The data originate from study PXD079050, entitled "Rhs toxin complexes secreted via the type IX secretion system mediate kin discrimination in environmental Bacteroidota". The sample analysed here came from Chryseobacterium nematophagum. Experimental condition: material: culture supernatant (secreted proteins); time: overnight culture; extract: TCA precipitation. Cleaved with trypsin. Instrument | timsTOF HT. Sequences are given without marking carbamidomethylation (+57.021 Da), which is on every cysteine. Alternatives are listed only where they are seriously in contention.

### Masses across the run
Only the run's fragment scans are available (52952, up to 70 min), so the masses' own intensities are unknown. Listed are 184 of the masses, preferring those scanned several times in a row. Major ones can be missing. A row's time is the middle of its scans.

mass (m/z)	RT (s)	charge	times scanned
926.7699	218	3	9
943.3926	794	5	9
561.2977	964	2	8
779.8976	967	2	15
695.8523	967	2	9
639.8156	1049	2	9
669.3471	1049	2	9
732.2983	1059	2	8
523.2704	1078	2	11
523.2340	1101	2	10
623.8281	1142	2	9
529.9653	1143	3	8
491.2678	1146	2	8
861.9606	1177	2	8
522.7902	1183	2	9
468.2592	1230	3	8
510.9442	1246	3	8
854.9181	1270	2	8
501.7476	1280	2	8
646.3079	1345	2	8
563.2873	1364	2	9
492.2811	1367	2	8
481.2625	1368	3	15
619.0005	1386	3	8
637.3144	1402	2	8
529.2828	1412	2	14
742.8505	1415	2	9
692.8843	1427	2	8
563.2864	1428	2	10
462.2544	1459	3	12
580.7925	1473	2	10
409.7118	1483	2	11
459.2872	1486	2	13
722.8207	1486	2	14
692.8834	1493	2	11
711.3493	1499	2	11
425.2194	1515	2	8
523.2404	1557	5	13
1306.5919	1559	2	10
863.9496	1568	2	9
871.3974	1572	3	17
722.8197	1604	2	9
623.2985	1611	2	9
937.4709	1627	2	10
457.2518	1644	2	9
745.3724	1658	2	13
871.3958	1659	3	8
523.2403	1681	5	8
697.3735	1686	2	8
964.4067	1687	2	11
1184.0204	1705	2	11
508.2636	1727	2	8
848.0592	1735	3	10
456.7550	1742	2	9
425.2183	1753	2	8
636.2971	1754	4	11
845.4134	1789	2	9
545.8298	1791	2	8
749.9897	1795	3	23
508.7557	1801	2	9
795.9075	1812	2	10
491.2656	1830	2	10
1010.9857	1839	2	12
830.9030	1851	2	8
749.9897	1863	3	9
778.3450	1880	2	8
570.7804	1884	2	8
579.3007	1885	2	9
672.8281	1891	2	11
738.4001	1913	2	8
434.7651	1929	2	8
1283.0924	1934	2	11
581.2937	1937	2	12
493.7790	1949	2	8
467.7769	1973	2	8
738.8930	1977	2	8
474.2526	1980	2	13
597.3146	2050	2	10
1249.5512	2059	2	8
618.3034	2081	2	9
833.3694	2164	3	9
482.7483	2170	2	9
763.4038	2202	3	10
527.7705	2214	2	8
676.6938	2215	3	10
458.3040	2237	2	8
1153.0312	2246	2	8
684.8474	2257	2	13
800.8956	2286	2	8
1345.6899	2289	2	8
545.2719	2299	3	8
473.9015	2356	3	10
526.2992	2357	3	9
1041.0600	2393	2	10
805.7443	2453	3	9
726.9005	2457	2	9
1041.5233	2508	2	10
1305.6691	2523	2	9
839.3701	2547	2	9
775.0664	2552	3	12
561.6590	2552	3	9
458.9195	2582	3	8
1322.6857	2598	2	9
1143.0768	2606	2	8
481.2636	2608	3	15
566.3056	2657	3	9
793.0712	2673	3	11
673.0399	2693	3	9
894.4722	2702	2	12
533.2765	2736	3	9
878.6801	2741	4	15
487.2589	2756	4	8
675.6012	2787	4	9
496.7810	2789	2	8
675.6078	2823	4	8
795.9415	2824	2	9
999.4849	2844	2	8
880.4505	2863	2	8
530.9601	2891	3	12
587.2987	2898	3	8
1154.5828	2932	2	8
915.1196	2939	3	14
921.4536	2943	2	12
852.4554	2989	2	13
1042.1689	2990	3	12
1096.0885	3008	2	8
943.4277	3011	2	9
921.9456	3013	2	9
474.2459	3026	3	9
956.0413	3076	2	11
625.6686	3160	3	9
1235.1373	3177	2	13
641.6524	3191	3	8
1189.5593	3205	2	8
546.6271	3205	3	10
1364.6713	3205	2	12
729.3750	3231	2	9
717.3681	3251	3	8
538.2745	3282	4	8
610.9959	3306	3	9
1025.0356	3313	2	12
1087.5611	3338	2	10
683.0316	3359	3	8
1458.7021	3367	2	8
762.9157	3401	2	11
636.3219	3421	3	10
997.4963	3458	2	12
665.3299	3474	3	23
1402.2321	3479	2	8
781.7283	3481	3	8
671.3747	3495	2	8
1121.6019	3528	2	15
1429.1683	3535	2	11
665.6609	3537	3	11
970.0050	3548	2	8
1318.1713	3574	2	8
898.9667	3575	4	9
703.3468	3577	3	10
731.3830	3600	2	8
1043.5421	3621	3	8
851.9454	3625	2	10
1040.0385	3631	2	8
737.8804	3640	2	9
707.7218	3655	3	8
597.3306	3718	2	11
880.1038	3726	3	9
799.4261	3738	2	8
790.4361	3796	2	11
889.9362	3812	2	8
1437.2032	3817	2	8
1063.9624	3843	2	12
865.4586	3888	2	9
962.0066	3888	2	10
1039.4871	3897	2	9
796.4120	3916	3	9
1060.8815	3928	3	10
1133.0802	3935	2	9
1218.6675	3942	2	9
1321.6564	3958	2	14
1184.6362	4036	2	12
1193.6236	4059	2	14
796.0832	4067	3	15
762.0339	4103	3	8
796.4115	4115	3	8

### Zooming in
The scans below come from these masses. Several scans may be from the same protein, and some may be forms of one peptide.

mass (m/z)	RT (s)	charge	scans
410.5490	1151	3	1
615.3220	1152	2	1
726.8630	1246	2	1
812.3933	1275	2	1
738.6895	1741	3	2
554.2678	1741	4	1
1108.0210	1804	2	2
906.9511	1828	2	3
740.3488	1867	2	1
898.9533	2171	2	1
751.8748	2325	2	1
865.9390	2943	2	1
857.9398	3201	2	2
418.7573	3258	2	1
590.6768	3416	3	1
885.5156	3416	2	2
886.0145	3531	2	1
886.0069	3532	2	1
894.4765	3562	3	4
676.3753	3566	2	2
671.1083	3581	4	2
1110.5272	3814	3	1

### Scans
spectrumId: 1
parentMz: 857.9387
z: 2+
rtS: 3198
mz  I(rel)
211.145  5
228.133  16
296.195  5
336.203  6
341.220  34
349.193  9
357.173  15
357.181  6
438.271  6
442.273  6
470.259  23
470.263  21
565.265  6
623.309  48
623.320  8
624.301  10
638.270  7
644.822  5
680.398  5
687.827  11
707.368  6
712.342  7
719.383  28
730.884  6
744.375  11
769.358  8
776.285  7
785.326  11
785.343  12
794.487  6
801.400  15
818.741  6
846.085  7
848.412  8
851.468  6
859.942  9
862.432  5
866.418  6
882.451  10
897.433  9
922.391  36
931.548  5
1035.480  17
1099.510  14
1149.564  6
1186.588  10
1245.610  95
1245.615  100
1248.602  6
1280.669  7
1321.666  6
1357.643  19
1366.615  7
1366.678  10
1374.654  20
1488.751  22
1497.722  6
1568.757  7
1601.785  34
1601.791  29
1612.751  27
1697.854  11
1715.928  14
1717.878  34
Sequence: LNIEPLLHFCEMAK (very high, 99%)
Peak annotations:
ion	m/z
y10	1245.61
y10(2+)	623.31
y7	922.39
b3	341.22
y13	1601.79
b4	470.26
y11	1374.65
y11-NH3	1357.64
y8	1035.48
b2	228.13
y13(2+)	801.40
y11(2+)	687.83
y6	785.33
y12(2+)	744.38
b11	1366.68
y3	349.19
y5	638.27
b13	1568.76
b12	1497.72
internal-PL	211.15
b6	680.40
Probable second peptide in the scan: VVHDNFGIVEGLMTTVHATTATQK, 3+, precursor 857.11. Ions: b3 336.20, b6 712.34, b7 769.36, b8 882.45, b12 1280.67

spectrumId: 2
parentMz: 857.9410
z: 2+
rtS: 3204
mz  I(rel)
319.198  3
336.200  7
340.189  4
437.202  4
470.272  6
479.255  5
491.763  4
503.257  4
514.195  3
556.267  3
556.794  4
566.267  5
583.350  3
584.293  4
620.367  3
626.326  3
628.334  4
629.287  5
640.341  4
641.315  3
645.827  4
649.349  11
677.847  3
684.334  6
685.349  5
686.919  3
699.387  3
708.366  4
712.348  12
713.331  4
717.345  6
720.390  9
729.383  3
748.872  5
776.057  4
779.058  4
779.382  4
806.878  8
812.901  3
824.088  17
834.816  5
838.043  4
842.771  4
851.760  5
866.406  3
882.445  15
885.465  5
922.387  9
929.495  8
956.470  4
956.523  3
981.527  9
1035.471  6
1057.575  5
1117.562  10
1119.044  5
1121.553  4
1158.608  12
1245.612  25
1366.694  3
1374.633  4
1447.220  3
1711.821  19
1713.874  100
The same precursor as scan 1 and at about the same time. Recurring here: that scan's b11, y7, y8, y10 and y11.
Sequence: LNIEPLLHFCEMAK (high, 90%)
Peak annotations:
ion	m/z
y10	1245.61
y7	922.39
y8	1035.47
y9-NH3(2+)	566.27
y11	1374.63
b11	1366.69
Probable second peptide in the scan: VVHDNFGIVEGLMTTVHATTATQK, 3+, precursor 857.11. Ions: b3 336.20, y6 649.35, y7 720.39, b8 882.45, y11 1158.61

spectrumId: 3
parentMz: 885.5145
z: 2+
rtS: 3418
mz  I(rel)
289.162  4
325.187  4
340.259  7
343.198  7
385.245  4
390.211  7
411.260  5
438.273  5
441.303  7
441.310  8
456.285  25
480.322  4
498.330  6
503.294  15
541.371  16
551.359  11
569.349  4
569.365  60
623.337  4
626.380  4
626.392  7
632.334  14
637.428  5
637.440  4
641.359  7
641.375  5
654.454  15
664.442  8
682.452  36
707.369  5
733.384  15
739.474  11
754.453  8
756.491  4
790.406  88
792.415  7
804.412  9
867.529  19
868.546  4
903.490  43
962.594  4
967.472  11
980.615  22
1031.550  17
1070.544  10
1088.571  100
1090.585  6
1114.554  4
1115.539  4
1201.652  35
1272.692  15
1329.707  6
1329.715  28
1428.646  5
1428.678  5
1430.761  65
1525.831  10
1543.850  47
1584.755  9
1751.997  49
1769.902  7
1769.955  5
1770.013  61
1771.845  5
Sequence: ILITGALGQIGTELTNR (very high, 99%)
Peak annotations:
ion	m/z
y10	1088.57
y7	790.41
y14	1430.76
p	1770.01
b6	569.37
y15	1543.85
y8	903.49
b7	682.45
y11	1201.65
y13	1329.72
b10	980.62
b9	867.53
y9	1031.55
a6	541.37
y6	733.38
a7	654.45
y4	503.29
y12	1272.69
y5	632.33
b6-H2O	551.36
b8	739.47
y15-H2O	1525.83
b4	441.31
b7-H2O	664.44
b3	340.26
internal-ITGA	343.20
y3	390.21
b5	498.33
y14-NH3(2+)	707.37
b5-H2O	480.32
y2	289.16
internal-LITG	385.25

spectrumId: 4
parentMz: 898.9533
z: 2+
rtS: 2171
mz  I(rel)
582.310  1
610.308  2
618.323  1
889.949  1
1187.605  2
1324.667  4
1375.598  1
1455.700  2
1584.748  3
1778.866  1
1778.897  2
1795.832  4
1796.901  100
Sequence: LVEMHGAENVVASGLDR (high, 90%)
Peak annotations:
ion	m/z
p	1796.90
y13	1324.67
y15	1584.75
y14	1455.70
y12	1187.61
b5	610.31
p-H2O(2+)	889.95
y6	618.32
a5	582.31

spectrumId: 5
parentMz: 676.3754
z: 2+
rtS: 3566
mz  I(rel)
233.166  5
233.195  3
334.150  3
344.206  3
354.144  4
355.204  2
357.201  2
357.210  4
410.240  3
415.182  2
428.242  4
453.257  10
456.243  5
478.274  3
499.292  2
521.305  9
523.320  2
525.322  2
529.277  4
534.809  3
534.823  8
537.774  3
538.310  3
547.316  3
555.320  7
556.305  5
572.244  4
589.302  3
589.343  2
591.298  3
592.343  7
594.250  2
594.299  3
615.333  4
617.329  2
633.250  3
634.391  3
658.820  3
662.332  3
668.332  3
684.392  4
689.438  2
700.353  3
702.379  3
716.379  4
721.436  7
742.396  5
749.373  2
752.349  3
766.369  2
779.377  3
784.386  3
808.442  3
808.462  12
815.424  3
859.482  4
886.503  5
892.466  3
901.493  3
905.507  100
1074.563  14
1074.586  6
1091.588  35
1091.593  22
Sequence: IFWPSSIAVFGK (very high, 99%)
Peak annotations:
ion	m/z
y9	905.51
y10	1091.59
y10-NH3	1074.56
y8	808.46
y9(2+)	453.26
y5	521.31
internal-PSSIA	456.24
a2	233.17
y6	634.39

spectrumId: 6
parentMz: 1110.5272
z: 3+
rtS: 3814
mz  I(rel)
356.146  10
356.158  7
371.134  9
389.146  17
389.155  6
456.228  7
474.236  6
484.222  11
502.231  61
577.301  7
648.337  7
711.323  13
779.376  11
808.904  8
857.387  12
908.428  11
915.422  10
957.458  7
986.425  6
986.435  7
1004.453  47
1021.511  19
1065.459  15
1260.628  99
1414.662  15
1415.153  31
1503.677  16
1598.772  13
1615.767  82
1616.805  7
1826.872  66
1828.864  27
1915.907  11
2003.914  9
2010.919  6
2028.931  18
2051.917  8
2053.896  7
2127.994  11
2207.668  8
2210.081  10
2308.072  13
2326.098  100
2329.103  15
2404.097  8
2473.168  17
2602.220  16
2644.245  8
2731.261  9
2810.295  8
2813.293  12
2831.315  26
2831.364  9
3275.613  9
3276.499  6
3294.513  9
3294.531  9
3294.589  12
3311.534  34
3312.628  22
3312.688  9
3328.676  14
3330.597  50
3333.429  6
Sequence: EQMIPSGNFPTVDSPNPEEPAALEMAMDLAK (very high, 99%)
Peak annotations:
ion	m/z
y22	2326.10
y12	1260.63
y15	1615.77
y17	1826.87
b4	502.23
b9	1004.45
y27(2+) 13C	1415.15
y9	1021.51
y19	2028.93
y23	2473.17
b3	389.15
b14	1503.68
y27(2+)	1414.66
y15-NH3	1598.77
y22-H2O	2308.07
b8	857.39
b4-H2O	484.22
y8	908.43
y7	779.38
y20	2127.99
internal-PEE	356.15
b3-H2O	371.13
y26	2731.26
y25	2644.25
b23-H2O	2404.10
b19-H2O	2051.92
y27-H2O	2810.30
y6	648.34
y18(2+)	957.46
y5	577.30
b9-H2O	986.44
internal-PSGN	356.16
y19-H2O	2010.92
a4	474.24

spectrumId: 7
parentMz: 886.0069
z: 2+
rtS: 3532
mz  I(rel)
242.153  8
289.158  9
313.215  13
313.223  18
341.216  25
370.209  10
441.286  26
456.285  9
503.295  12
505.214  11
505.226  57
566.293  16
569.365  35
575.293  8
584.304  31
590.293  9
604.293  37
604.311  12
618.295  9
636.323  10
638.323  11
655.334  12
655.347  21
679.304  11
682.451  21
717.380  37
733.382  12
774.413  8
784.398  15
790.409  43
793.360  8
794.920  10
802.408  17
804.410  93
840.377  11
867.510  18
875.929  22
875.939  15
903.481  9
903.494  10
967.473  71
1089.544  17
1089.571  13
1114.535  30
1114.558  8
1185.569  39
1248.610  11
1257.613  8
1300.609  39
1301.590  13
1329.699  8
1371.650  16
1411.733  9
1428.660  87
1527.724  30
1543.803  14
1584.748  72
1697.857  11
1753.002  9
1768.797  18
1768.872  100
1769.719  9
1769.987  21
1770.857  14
Compared with scan 3, this peptide measures about 0.98 Da heavier. Recurring here: that scan's b6, b7, y2, y4, y6, y7 and y8. Shifted by that mass: that scan's y10 to 1089.54.
Sequence: ILITGALGQ[Deamidated]IGTELTNR (moderate, 65%) or ILITGALGQIGTELTNR with an M+1 precursor (very low, 15%)
Peak annotations for the leading candidate:
ion	m/z
y7	790.41
b6	569.37
b7	682.45
y10	1089.54
y6	733.38
y4	503.30
y8	903.49
y2	289.16

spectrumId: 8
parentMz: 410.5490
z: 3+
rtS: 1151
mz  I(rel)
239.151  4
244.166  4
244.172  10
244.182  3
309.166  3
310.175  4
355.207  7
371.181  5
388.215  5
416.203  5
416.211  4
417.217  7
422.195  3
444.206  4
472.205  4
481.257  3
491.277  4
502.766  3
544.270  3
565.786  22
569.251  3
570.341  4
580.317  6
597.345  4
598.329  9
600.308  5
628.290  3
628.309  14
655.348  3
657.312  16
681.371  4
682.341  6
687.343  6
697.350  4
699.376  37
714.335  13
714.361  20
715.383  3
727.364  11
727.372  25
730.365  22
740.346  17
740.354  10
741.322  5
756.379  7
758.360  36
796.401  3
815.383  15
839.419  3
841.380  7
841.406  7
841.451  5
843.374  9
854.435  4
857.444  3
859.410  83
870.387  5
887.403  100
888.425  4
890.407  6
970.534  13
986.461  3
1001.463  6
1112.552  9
Sequence: VCVRPSGTEPK (high, 90%)
Peak annotations:
ion	m/z
y10(2+)	565.79
y9	970.53
y10-H2O	1112.55
b7	756.38
b6-NH3	682.34
y6-H2O	600.31
y2	244.17
y8-NH3	854.44
y7-H2O	697.35
b8	857.44
b9	986.46
b8-H2O	839.42

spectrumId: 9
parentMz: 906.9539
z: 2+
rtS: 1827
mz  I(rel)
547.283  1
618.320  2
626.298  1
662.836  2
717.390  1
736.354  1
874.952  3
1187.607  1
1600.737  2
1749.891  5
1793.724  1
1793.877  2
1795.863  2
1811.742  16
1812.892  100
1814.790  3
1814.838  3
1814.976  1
Against scan 4, this peptide measures about 16.00 Da heavier. The peaks in common include scan 4's y6 and y12. Shifted by that mass: that scan's b5 to 626.30, y15 to 1600.74.
Sequence: LVEM[Oxidation]HGAENVVASGLDR (high, 90%)
Peak annotations:
ion	m/z
p	1812.89
p-CH4SO(2+)	874.95
y15	1600.74
y13(2+)	662.84
y6	618.32
y7	717.39
y14(2+)	736.35
y12	1187.61
b5	626.30
y5	547.28

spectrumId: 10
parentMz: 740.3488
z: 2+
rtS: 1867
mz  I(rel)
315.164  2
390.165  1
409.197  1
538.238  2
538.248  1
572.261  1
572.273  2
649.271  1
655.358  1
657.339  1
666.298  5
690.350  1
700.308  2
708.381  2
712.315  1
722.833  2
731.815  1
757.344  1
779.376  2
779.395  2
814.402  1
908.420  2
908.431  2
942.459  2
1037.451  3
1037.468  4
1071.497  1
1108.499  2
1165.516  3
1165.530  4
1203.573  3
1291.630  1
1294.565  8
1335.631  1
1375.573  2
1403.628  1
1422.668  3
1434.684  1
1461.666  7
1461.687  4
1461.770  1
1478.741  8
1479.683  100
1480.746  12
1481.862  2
Sequence: GKEGAEEIQEMMK (very high, 99%)
Peak annotations:
ion	m/z
p	1479.68
y11	1294.57
y5	666.30
y8	1037.47
y12	1422.67
y10	1165.52
b6	572.27
y7	908.42
y9	1108.50
y6	779.38
b3	315.16
b9	942.46
y4	538.24
b8	814.40
y3	409.20
b10	1071.50
y5-NH3	649.27

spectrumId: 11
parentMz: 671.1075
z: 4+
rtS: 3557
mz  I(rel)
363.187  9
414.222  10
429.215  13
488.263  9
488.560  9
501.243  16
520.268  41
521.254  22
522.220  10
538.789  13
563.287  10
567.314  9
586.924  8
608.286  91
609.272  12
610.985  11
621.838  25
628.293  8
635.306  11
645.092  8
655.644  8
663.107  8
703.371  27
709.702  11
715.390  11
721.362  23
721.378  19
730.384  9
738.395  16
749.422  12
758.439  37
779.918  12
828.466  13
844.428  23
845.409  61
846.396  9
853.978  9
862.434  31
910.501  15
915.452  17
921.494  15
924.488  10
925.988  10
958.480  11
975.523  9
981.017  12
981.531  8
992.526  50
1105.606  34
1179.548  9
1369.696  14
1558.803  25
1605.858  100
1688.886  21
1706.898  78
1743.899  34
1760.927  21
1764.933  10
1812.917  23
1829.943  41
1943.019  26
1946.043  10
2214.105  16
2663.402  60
Sequence: QVIKDYDITTVYHLASLLSGTSEK (very high, 99%)
Peak annotations:
ion	m/z
y15	1605.86
y6	608.29
y16	1706.90
b7-NH3	845.41
y10	992.53
b16-H2O	1829.94
b15-NH3	1743.90
y11	1105.61
b7	862.43
y13(2+)	703.37
b17-H2O	1943.02
y12(2+)	621.84
b13-H2O	1558.80
b7-H2O	844.43
y5	521.25
b15	1760.93
y16-H2O	1688.89
y7	721.38
y17(2+)	910.50
y9	921.49
b9(2+)	538.79
b17(2+)	981.02
b8-NH3	958.48
internal-KDYD	522.22
b16(2+)	924.49
b6-NH3	730.38
b8	975.52
y3	363.19
b5-NH3	567.31
b8(2+)	488.26

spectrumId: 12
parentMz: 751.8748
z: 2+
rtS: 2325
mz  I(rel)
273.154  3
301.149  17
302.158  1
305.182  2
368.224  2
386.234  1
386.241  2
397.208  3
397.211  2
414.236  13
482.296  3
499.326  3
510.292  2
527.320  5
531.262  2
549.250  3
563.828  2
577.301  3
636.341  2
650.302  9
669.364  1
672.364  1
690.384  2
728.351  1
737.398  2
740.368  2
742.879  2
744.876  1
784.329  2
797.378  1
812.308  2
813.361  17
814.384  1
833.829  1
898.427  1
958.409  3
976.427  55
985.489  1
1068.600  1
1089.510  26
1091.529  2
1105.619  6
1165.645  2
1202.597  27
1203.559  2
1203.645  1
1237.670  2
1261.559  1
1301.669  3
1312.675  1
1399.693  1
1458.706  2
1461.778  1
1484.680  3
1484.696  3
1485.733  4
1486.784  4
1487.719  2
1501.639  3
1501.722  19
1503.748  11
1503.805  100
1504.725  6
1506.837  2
Sequence: SNVLIYYTEDGTK (very high, 99%)
Peak annotations:
ion	m/z
y8	976.43
y10	1202.60
y9	1089.51
b3	301.15
y7	813.36
b4	414.24
y6	650.30
b5	527.32
y5	549.25
y11	1301.67
a3	273.15
y8-H2O	958.41
a5	499.33
b4-NH3	397.21
b5-NH3	510.29
p-H2O(2+)	742.88
y3	305.18
b6	690.38
a4	386.24
b6-H2O	672.36

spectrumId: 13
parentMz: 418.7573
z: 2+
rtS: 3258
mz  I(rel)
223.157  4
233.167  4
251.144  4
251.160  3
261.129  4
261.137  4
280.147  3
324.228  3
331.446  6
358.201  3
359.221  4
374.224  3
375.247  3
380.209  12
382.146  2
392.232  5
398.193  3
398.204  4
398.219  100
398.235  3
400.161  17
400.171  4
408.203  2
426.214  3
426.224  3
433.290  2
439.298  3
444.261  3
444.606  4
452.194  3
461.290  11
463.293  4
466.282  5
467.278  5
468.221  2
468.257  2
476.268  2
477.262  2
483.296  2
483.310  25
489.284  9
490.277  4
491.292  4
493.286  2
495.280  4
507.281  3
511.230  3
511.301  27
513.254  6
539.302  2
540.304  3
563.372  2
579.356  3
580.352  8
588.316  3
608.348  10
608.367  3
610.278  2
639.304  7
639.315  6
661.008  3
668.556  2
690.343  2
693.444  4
Sequence: not identified

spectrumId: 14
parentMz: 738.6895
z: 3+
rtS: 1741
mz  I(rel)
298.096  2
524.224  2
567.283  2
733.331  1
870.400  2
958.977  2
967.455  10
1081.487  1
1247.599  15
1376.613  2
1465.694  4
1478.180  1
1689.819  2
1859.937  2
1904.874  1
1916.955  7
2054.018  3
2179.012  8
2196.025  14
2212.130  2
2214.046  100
Sequence: CHGGIVLTASHNPPEYNGYK (high, 90%)
Peak annotations:
ion	m/z
p	2214.05
b12	1247.60
y8	967.46
y18	1916.96
y19	2054.02
y7	870.40
b2	298.10
b11(2+)	567.28
y12	1376.61
y17	1859.94
y18(2+)	958.98
y15	1689.82
y9	1081.49
b18	1904.87

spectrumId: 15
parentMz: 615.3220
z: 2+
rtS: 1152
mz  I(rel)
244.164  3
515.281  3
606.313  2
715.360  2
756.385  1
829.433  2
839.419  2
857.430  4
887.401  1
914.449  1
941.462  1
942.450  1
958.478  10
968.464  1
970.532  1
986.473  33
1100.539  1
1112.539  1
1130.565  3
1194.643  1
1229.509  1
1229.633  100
Same neutral mass as scan 8, in a different charge state and at about the same time. Shared peaks include that scan's b7, b8, b9, y2 and y9.
Sequence: VCVRPSGTEPK (very high, 99%)
Peak annotations:
ion	m/z
p	1229.63
b9	986.47
a9	958.48
b8	857.43
y2	244.16
b4	515.28
y10	1130.57
p-H2O(2+)	606.31
y7	715.36
a8	829.43
b8-H2O	839.42
y9	970.53
b9-H2O	968.46
y10-H2O	1112.54
b7	756.39

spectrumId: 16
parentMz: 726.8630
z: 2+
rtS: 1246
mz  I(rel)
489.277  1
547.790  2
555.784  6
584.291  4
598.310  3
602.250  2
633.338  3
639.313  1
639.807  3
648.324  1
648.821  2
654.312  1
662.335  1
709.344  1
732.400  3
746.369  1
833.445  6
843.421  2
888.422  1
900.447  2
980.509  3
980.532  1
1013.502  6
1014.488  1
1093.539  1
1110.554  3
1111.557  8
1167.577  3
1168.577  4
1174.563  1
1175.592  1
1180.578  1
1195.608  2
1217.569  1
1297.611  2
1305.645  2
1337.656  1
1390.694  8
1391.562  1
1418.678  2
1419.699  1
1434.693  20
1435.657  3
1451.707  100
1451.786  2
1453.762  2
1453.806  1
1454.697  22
Sequence: EQTNFTVSKNER (high, 90%)
Peak annotations:
ion	m/z
y7	833.45
y5	633.34
b11(2+)	639.81
y8	980.51
y10(2+)	598.31
y6	732.40
y10	1195.61
y11-H2O	1305.65
b5-H2O	602.25
y9(2+)	547.79
y11(2+)	662.34

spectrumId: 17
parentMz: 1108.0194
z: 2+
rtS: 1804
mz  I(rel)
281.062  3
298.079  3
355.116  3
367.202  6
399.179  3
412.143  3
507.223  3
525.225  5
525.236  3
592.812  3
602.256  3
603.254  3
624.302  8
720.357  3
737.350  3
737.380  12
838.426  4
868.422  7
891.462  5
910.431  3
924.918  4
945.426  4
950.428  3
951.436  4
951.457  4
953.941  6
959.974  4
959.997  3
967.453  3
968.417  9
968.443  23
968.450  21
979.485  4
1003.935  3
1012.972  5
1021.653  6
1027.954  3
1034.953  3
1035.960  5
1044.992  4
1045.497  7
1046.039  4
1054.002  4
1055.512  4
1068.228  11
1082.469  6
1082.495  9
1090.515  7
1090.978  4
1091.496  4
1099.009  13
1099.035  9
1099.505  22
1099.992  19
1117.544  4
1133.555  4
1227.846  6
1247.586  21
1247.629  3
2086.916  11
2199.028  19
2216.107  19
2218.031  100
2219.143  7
Relative to scan 14, this peptide measures about 0.98 Da heavier. The peaks in common include that scan's b12. Shifted by that mass: that scan's y8 to 968.44, y9 to 1082.47.
Sequence: CHGGIVLTASHNPPEYN[Deamidated]GYK (high, 90%)
Peak annotations:
ion	m/z
y8	968.44
p-NH3(2+)	1099.51
b12	1247.59
p-H2O(2+)	1099.01
b7	737.38
b6	624.30
y3	367.20
y9	1082.47
b9-H2O	891.46
b5	525.23
b8	838.43
b11	1133.56
b17(2+)	924.92
b19(2+)	1034.95
b3	355.12
y8-H2O	950.43
b5-H2O	507.22
b4	412.14

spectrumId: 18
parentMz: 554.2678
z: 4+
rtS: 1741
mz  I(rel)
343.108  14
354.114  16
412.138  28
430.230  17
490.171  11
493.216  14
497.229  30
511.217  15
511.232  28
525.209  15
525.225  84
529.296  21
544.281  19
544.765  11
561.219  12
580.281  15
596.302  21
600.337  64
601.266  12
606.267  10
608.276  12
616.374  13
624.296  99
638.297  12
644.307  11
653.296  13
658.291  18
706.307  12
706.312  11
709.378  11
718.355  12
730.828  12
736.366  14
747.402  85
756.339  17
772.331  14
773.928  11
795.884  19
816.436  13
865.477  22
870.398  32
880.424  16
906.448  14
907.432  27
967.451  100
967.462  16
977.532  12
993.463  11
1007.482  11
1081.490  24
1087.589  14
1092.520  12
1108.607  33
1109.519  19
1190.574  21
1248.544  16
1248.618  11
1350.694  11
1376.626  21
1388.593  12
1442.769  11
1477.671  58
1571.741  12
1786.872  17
The same neutral mass as scan 14, at another charge and at about the same time. Shared peaks include scan 14's y7, y8, y9 and y12.
Sequence: CHGGIVLTASHNPPEYNGYK (very high, 99%)
Peak annotations:
ion	m/z
y8	967.45
b6	624.30
b5	525.23
y13	1477.67
y7	870.40
a5	497.23
b4	412.14
y9	1081.49
a6	596.30
y12	1376.63
y14(2+)	795.88
y11(2+)	653.30
y10-NH3(2+)	601.27
y13-NH3(2+)	730.83
y5	644.31

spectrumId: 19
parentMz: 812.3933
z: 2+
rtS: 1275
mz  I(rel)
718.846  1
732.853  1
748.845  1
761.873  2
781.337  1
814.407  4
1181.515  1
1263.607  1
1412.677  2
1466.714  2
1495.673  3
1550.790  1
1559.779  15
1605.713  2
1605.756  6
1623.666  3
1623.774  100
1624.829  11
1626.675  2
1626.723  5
Sequence: KGKEGAEEIQEM[Oxidation]MK (very low, 30%) or KGKEGAEEIQEMM[Oxidation]K (very low, 25%)
Peak annotations for the leading candidate:
ion	m/z
p	1623.77
y13	1495.67
y10	1181.52

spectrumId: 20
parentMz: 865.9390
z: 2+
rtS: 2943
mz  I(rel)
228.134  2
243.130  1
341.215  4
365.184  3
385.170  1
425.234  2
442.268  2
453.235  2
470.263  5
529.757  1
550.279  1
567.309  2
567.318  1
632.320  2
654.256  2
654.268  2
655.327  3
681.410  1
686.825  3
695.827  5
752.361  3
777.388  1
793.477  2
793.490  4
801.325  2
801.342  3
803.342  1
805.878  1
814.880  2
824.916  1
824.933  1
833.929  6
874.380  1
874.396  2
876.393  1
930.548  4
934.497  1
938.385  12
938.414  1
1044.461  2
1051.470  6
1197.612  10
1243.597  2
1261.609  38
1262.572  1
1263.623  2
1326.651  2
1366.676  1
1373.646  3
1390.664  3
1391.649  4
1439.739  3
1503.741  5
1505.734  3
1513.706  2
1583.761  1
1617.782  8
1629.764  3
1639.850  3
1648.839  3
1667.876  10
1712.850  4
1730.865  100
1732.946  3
Against scan 2, the neutral mass is about 16.00 Da heavier. The peaks in common include scan 2's b11. Shifted by that mass: scan 2's y7 to 938.39, y8 to 1051.47, y10 to 1261.61.
Sequence: LNIEPLLHFCEM[Oxidation]AK (very high, 99%)
Peak annotations:
ion	m/z
p	1730.87
y10	1261.61
y7	938.39
y10-CH4SO	1197.61
y13	1617.78
y8	1051.47
p-CH4SO(2+)	833.93
b4	470.26
y12	1503.74
y11(2+)	695.83
b8	930.55
b3	341.22
y3	365.18
y11	1390.66
y12-CH4SO	1439.74
y11-H2O(2+)	686.83
y12(2+)	752.36
y11-NH3	1373.65
b12	1513.71
y6	801.33
b2	228.13
b7	793.48
y5	654.26
a4	442.27
b4-NH3	453.24
y11-CH4SO	1326.65
y10-H2O	1243.60
b5	567.32
b5-NH3	550.28
b11	1366.68

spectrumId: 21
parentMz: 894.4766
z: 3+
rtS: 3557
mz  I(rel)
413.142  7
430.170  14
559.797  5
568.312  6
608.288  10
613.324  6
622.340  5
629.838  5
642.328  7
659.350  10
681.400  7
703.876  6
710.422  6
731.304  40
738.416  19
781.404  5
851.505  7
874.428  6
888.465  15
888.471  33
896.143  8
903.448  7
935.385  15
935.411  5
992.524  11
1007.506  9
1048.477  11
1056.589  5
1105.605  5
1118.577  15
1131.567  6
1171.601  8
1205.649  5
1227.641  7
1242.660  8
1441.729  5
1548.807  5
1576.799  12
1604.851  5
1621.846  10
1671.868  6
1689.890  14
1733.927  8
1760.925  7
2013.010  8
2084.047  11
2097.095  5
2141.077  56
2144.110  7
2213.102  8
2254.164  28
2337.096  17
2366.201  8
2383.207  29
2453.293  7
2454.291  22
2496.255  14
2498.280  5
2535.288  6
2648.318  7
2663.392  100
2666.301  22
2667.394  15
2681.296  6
Same neutral mass as scan 11, at another charge and at about the same time. Shared peaks include that scan's b15, y6, y10 and y11.
Sequence: QVIKDYDITTVYHLASLLSGTSEK (high, 90%)
Peak annotations:
ion	m/z
p-H2O(3+)	888.47
y22	2454.29
b14	1689.89
b13	1576.80
y10	992.52
y6	608.29
y20	2213.10
y12	1242.66
b15	1760.93
b19-NH3	2144.11
y22(2+)	1227.64
y12-NH3(2+)	613.32
b14-H2O	1671.87
b23	2535.29
b11-H2O(2+)	629.84
a13	1548.81
y11	1105.61
Probable second peptide in the scan: WNEIGADYIVESTGLFLDKENAAK, 3+, precursor 895.12. Ions: b3 430.17, y11 1205.65, y15 1621.85, y18 2013.01, y19 2084.05, y20 2141.08, y21 2254.16, y22 2383.21

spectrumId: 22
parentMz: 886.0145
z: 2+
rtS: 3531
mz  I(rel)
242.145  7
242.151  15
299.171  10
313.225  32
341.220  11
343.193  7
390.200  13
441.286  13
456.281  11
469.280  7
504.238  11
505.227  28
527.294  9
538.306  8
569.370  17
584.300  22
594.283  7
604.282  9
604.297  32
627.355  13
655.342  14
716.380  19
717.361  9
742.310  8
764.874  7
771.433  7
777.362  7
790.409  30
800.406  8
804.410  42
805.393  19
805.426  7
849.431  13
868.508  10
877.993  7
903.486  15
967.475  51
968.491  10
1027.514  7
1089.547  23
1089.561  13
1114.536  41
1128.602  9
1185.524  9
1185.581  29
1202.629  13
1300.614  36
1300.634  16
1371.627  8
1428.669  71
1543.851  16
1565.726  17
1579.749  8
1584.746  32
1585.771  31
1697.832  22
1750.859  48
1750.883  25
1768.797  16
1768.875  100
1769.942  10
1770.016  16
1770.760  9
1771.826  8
Compared with scan 3, this peptide measures about 1.00 Da heavier. Shared peaks include scan 3's b6, y7 and y8. Moved by the same mass: scan 3's y10 to 1089.55, y11 to 1202.63.
Sequence: ILITGALGQ[Deamidated]IGTELTNR (low, 55%)
Peak annotations:
ion	m/z
y7	790.41
y10	1089.55
y14(2+)	716.38
b6	569.37
y8	903.49
y11	1202.63
b9	868.51

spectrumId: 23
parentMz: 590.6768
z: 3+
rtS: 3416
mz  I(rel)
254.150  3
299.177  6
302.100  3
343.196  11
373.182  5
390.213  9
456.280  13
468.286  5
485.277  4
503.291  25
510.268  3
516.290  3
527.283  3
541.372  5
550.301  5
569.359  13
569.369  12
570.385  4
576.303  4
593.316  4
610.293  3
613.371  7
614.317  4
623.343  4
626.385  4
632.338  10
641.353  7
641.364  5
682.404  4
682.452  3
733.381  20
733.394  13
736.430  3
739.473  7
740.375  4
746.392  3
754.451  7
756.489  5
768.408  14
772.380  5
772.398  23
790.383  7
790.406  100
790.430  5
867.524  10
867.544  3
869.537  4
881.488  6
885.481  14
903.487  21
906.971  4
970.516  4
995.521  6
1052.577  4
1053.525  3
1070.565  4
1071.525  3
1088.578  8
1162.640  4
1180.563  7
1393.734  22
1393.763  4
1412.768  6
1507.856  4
Same neutral mass as scan 3, at another charge and at about the same time. Recurring here: scan 3's b9, y3, y4, y5, y6, y7, y8 and y10.
Sequence: ILITGALGQIGTELTNR (very high, 99%)
Peak annotations:
ion	m/z
y7	790.41
y4	503.29
y7-H2O	772.40
y8	903.49
y6	733.38
y8-H2O	885.48
b6	569.37
internal-ITGA	343.20
y5	632.34
b9	867.52
y3	390.21
y10	1088.58
b8	739.47
y14-H2O	1412.77
a6	541.37
y3-NH3	373.18
y10-H2O	1070.57
y5-H2O	614.32
y4-H2O	485.28
y10-NH3	1071.53
b7	682.45

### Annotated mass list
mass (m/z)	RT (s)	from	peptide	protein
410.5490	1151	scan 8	VCVRPSGTEPK	Phospho-sugar mutase (A0A3M7L8J5)
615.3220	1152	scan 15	VCVRPSGTEPK	Phospho-sugar mutase (A0A3M7L8J5)
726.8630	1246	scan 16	EQTNFTVSKNER	Phospho-sugar mutase (A0A3M7L8J5)
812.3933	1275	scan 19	KGKEGAEEIQEM[Oxidation]MK (only a guess)	Phospho-sugar mutase (A0A3M7L8J5), if the peptide is right
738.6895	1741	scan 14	CHGGIVLTASHNPPEYNGYK	Phospho-sugar mutase (A0A3M7L8J5)
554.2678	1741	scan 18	CHGGIVLTASHNPPEYNGYK	Phospho-sugar mutase (A0A3M7L8J5)
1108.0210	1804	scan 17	CHGGIVLTASHNPPEYN[Deamidated]GYK	Phospho-sugar mutase (A0A3M7L8J5)
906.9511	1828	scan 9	LVEM[Oxidation]HGAENVVASGLDR	NAD-dependent epimerase/dehydratase family protein (A0A3M7TG56)
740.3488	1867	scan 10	GKEGAEEIQEMMK	Phospho-sugar mutase (A0A3M7L8J5)
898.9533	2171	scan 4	LVEMHGAENVVASGLDR	NAD-dependent epimerase/dehydratase family protein (A0A3M7TG56)
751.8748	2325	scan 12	SNVLIYYTEDGTK	Phospho-sugar mutase (A0A3M7L8J5)
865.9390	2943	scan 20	LNIEPLLHFCEM[Oxidation]AK	NAD-dependent epimerase/dehydratase family protein (A0A3M7TG56)
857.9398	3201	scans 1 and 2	LNIEPLLHFCEMAK	NAD-dependent epimerase/dehydratase family protein (A0A3M7TG56)
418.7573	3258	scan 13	no label	-
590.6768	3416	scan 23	ILITGALGQIGTELTNR	NAD-dependent epimerase/dehydratase family protein (A0A3M7TG56)
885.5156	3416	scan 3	ILITGALGQIGTELTNR	NAD-dependent epimerase/dehydratase family protein (A0A3M7TG56)
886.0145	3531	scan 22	ILITGALGQ[Deamidated]IGTELTNR (uncertain)	NAD-dependent epimerase/dehydratase family protein (A0A3M7TG56), if the peptide is right
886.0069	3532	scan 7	ILITGALGQ[Deamidated]IGTELTNR (uncertain)	NAD-dependent epimerase/dehydratase family protein (A0A3M7TG56)
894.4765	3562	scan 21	QVIKDYDITTVYHLASLLSGTSEK	NAD-dependent epimerase/dehydratase family protein (A0A3M7TG56)
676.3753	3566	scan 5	IFWPSSIAVFGK	NAD-dependent epimerase/dehydratase family protein (A0A3M7TG56)
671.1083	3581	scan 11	QVIKDYDITTVYHLASLLSGTSEK	NAD-dependent epimerase/dehydratase family protein (A0A3M7TG56)
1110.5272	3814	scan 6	EQMIPSGNFPTVDSPNPEEPAALEMAMDLAK	Phospho-sugar mutase (A0A3M7L8J5)

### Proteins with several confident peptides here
- Scans 1, 2, 3, 4, 5, 7, 9, 11, 20, 21 and 23: 5 peptides of NAD-dependent epimerase/dehydratase family protein (D1631_09135, A0A3M7TG56). These scans cover residues 8-41, 65-88, 96-109 and 116-127 of its 321 residues. Scan 22 may belong here too.
- Scans 6, 8, 10, 12, 14, 15, 16, 17 and 18: 6 peptides of Phospho-sugar mutase (D1632_11660, A0A3M7L8J5). These scans cover residues 136-155, 254-284, 455-467, 490-501 and 510-533 of its 571 residues. Scan 19 may belong here too.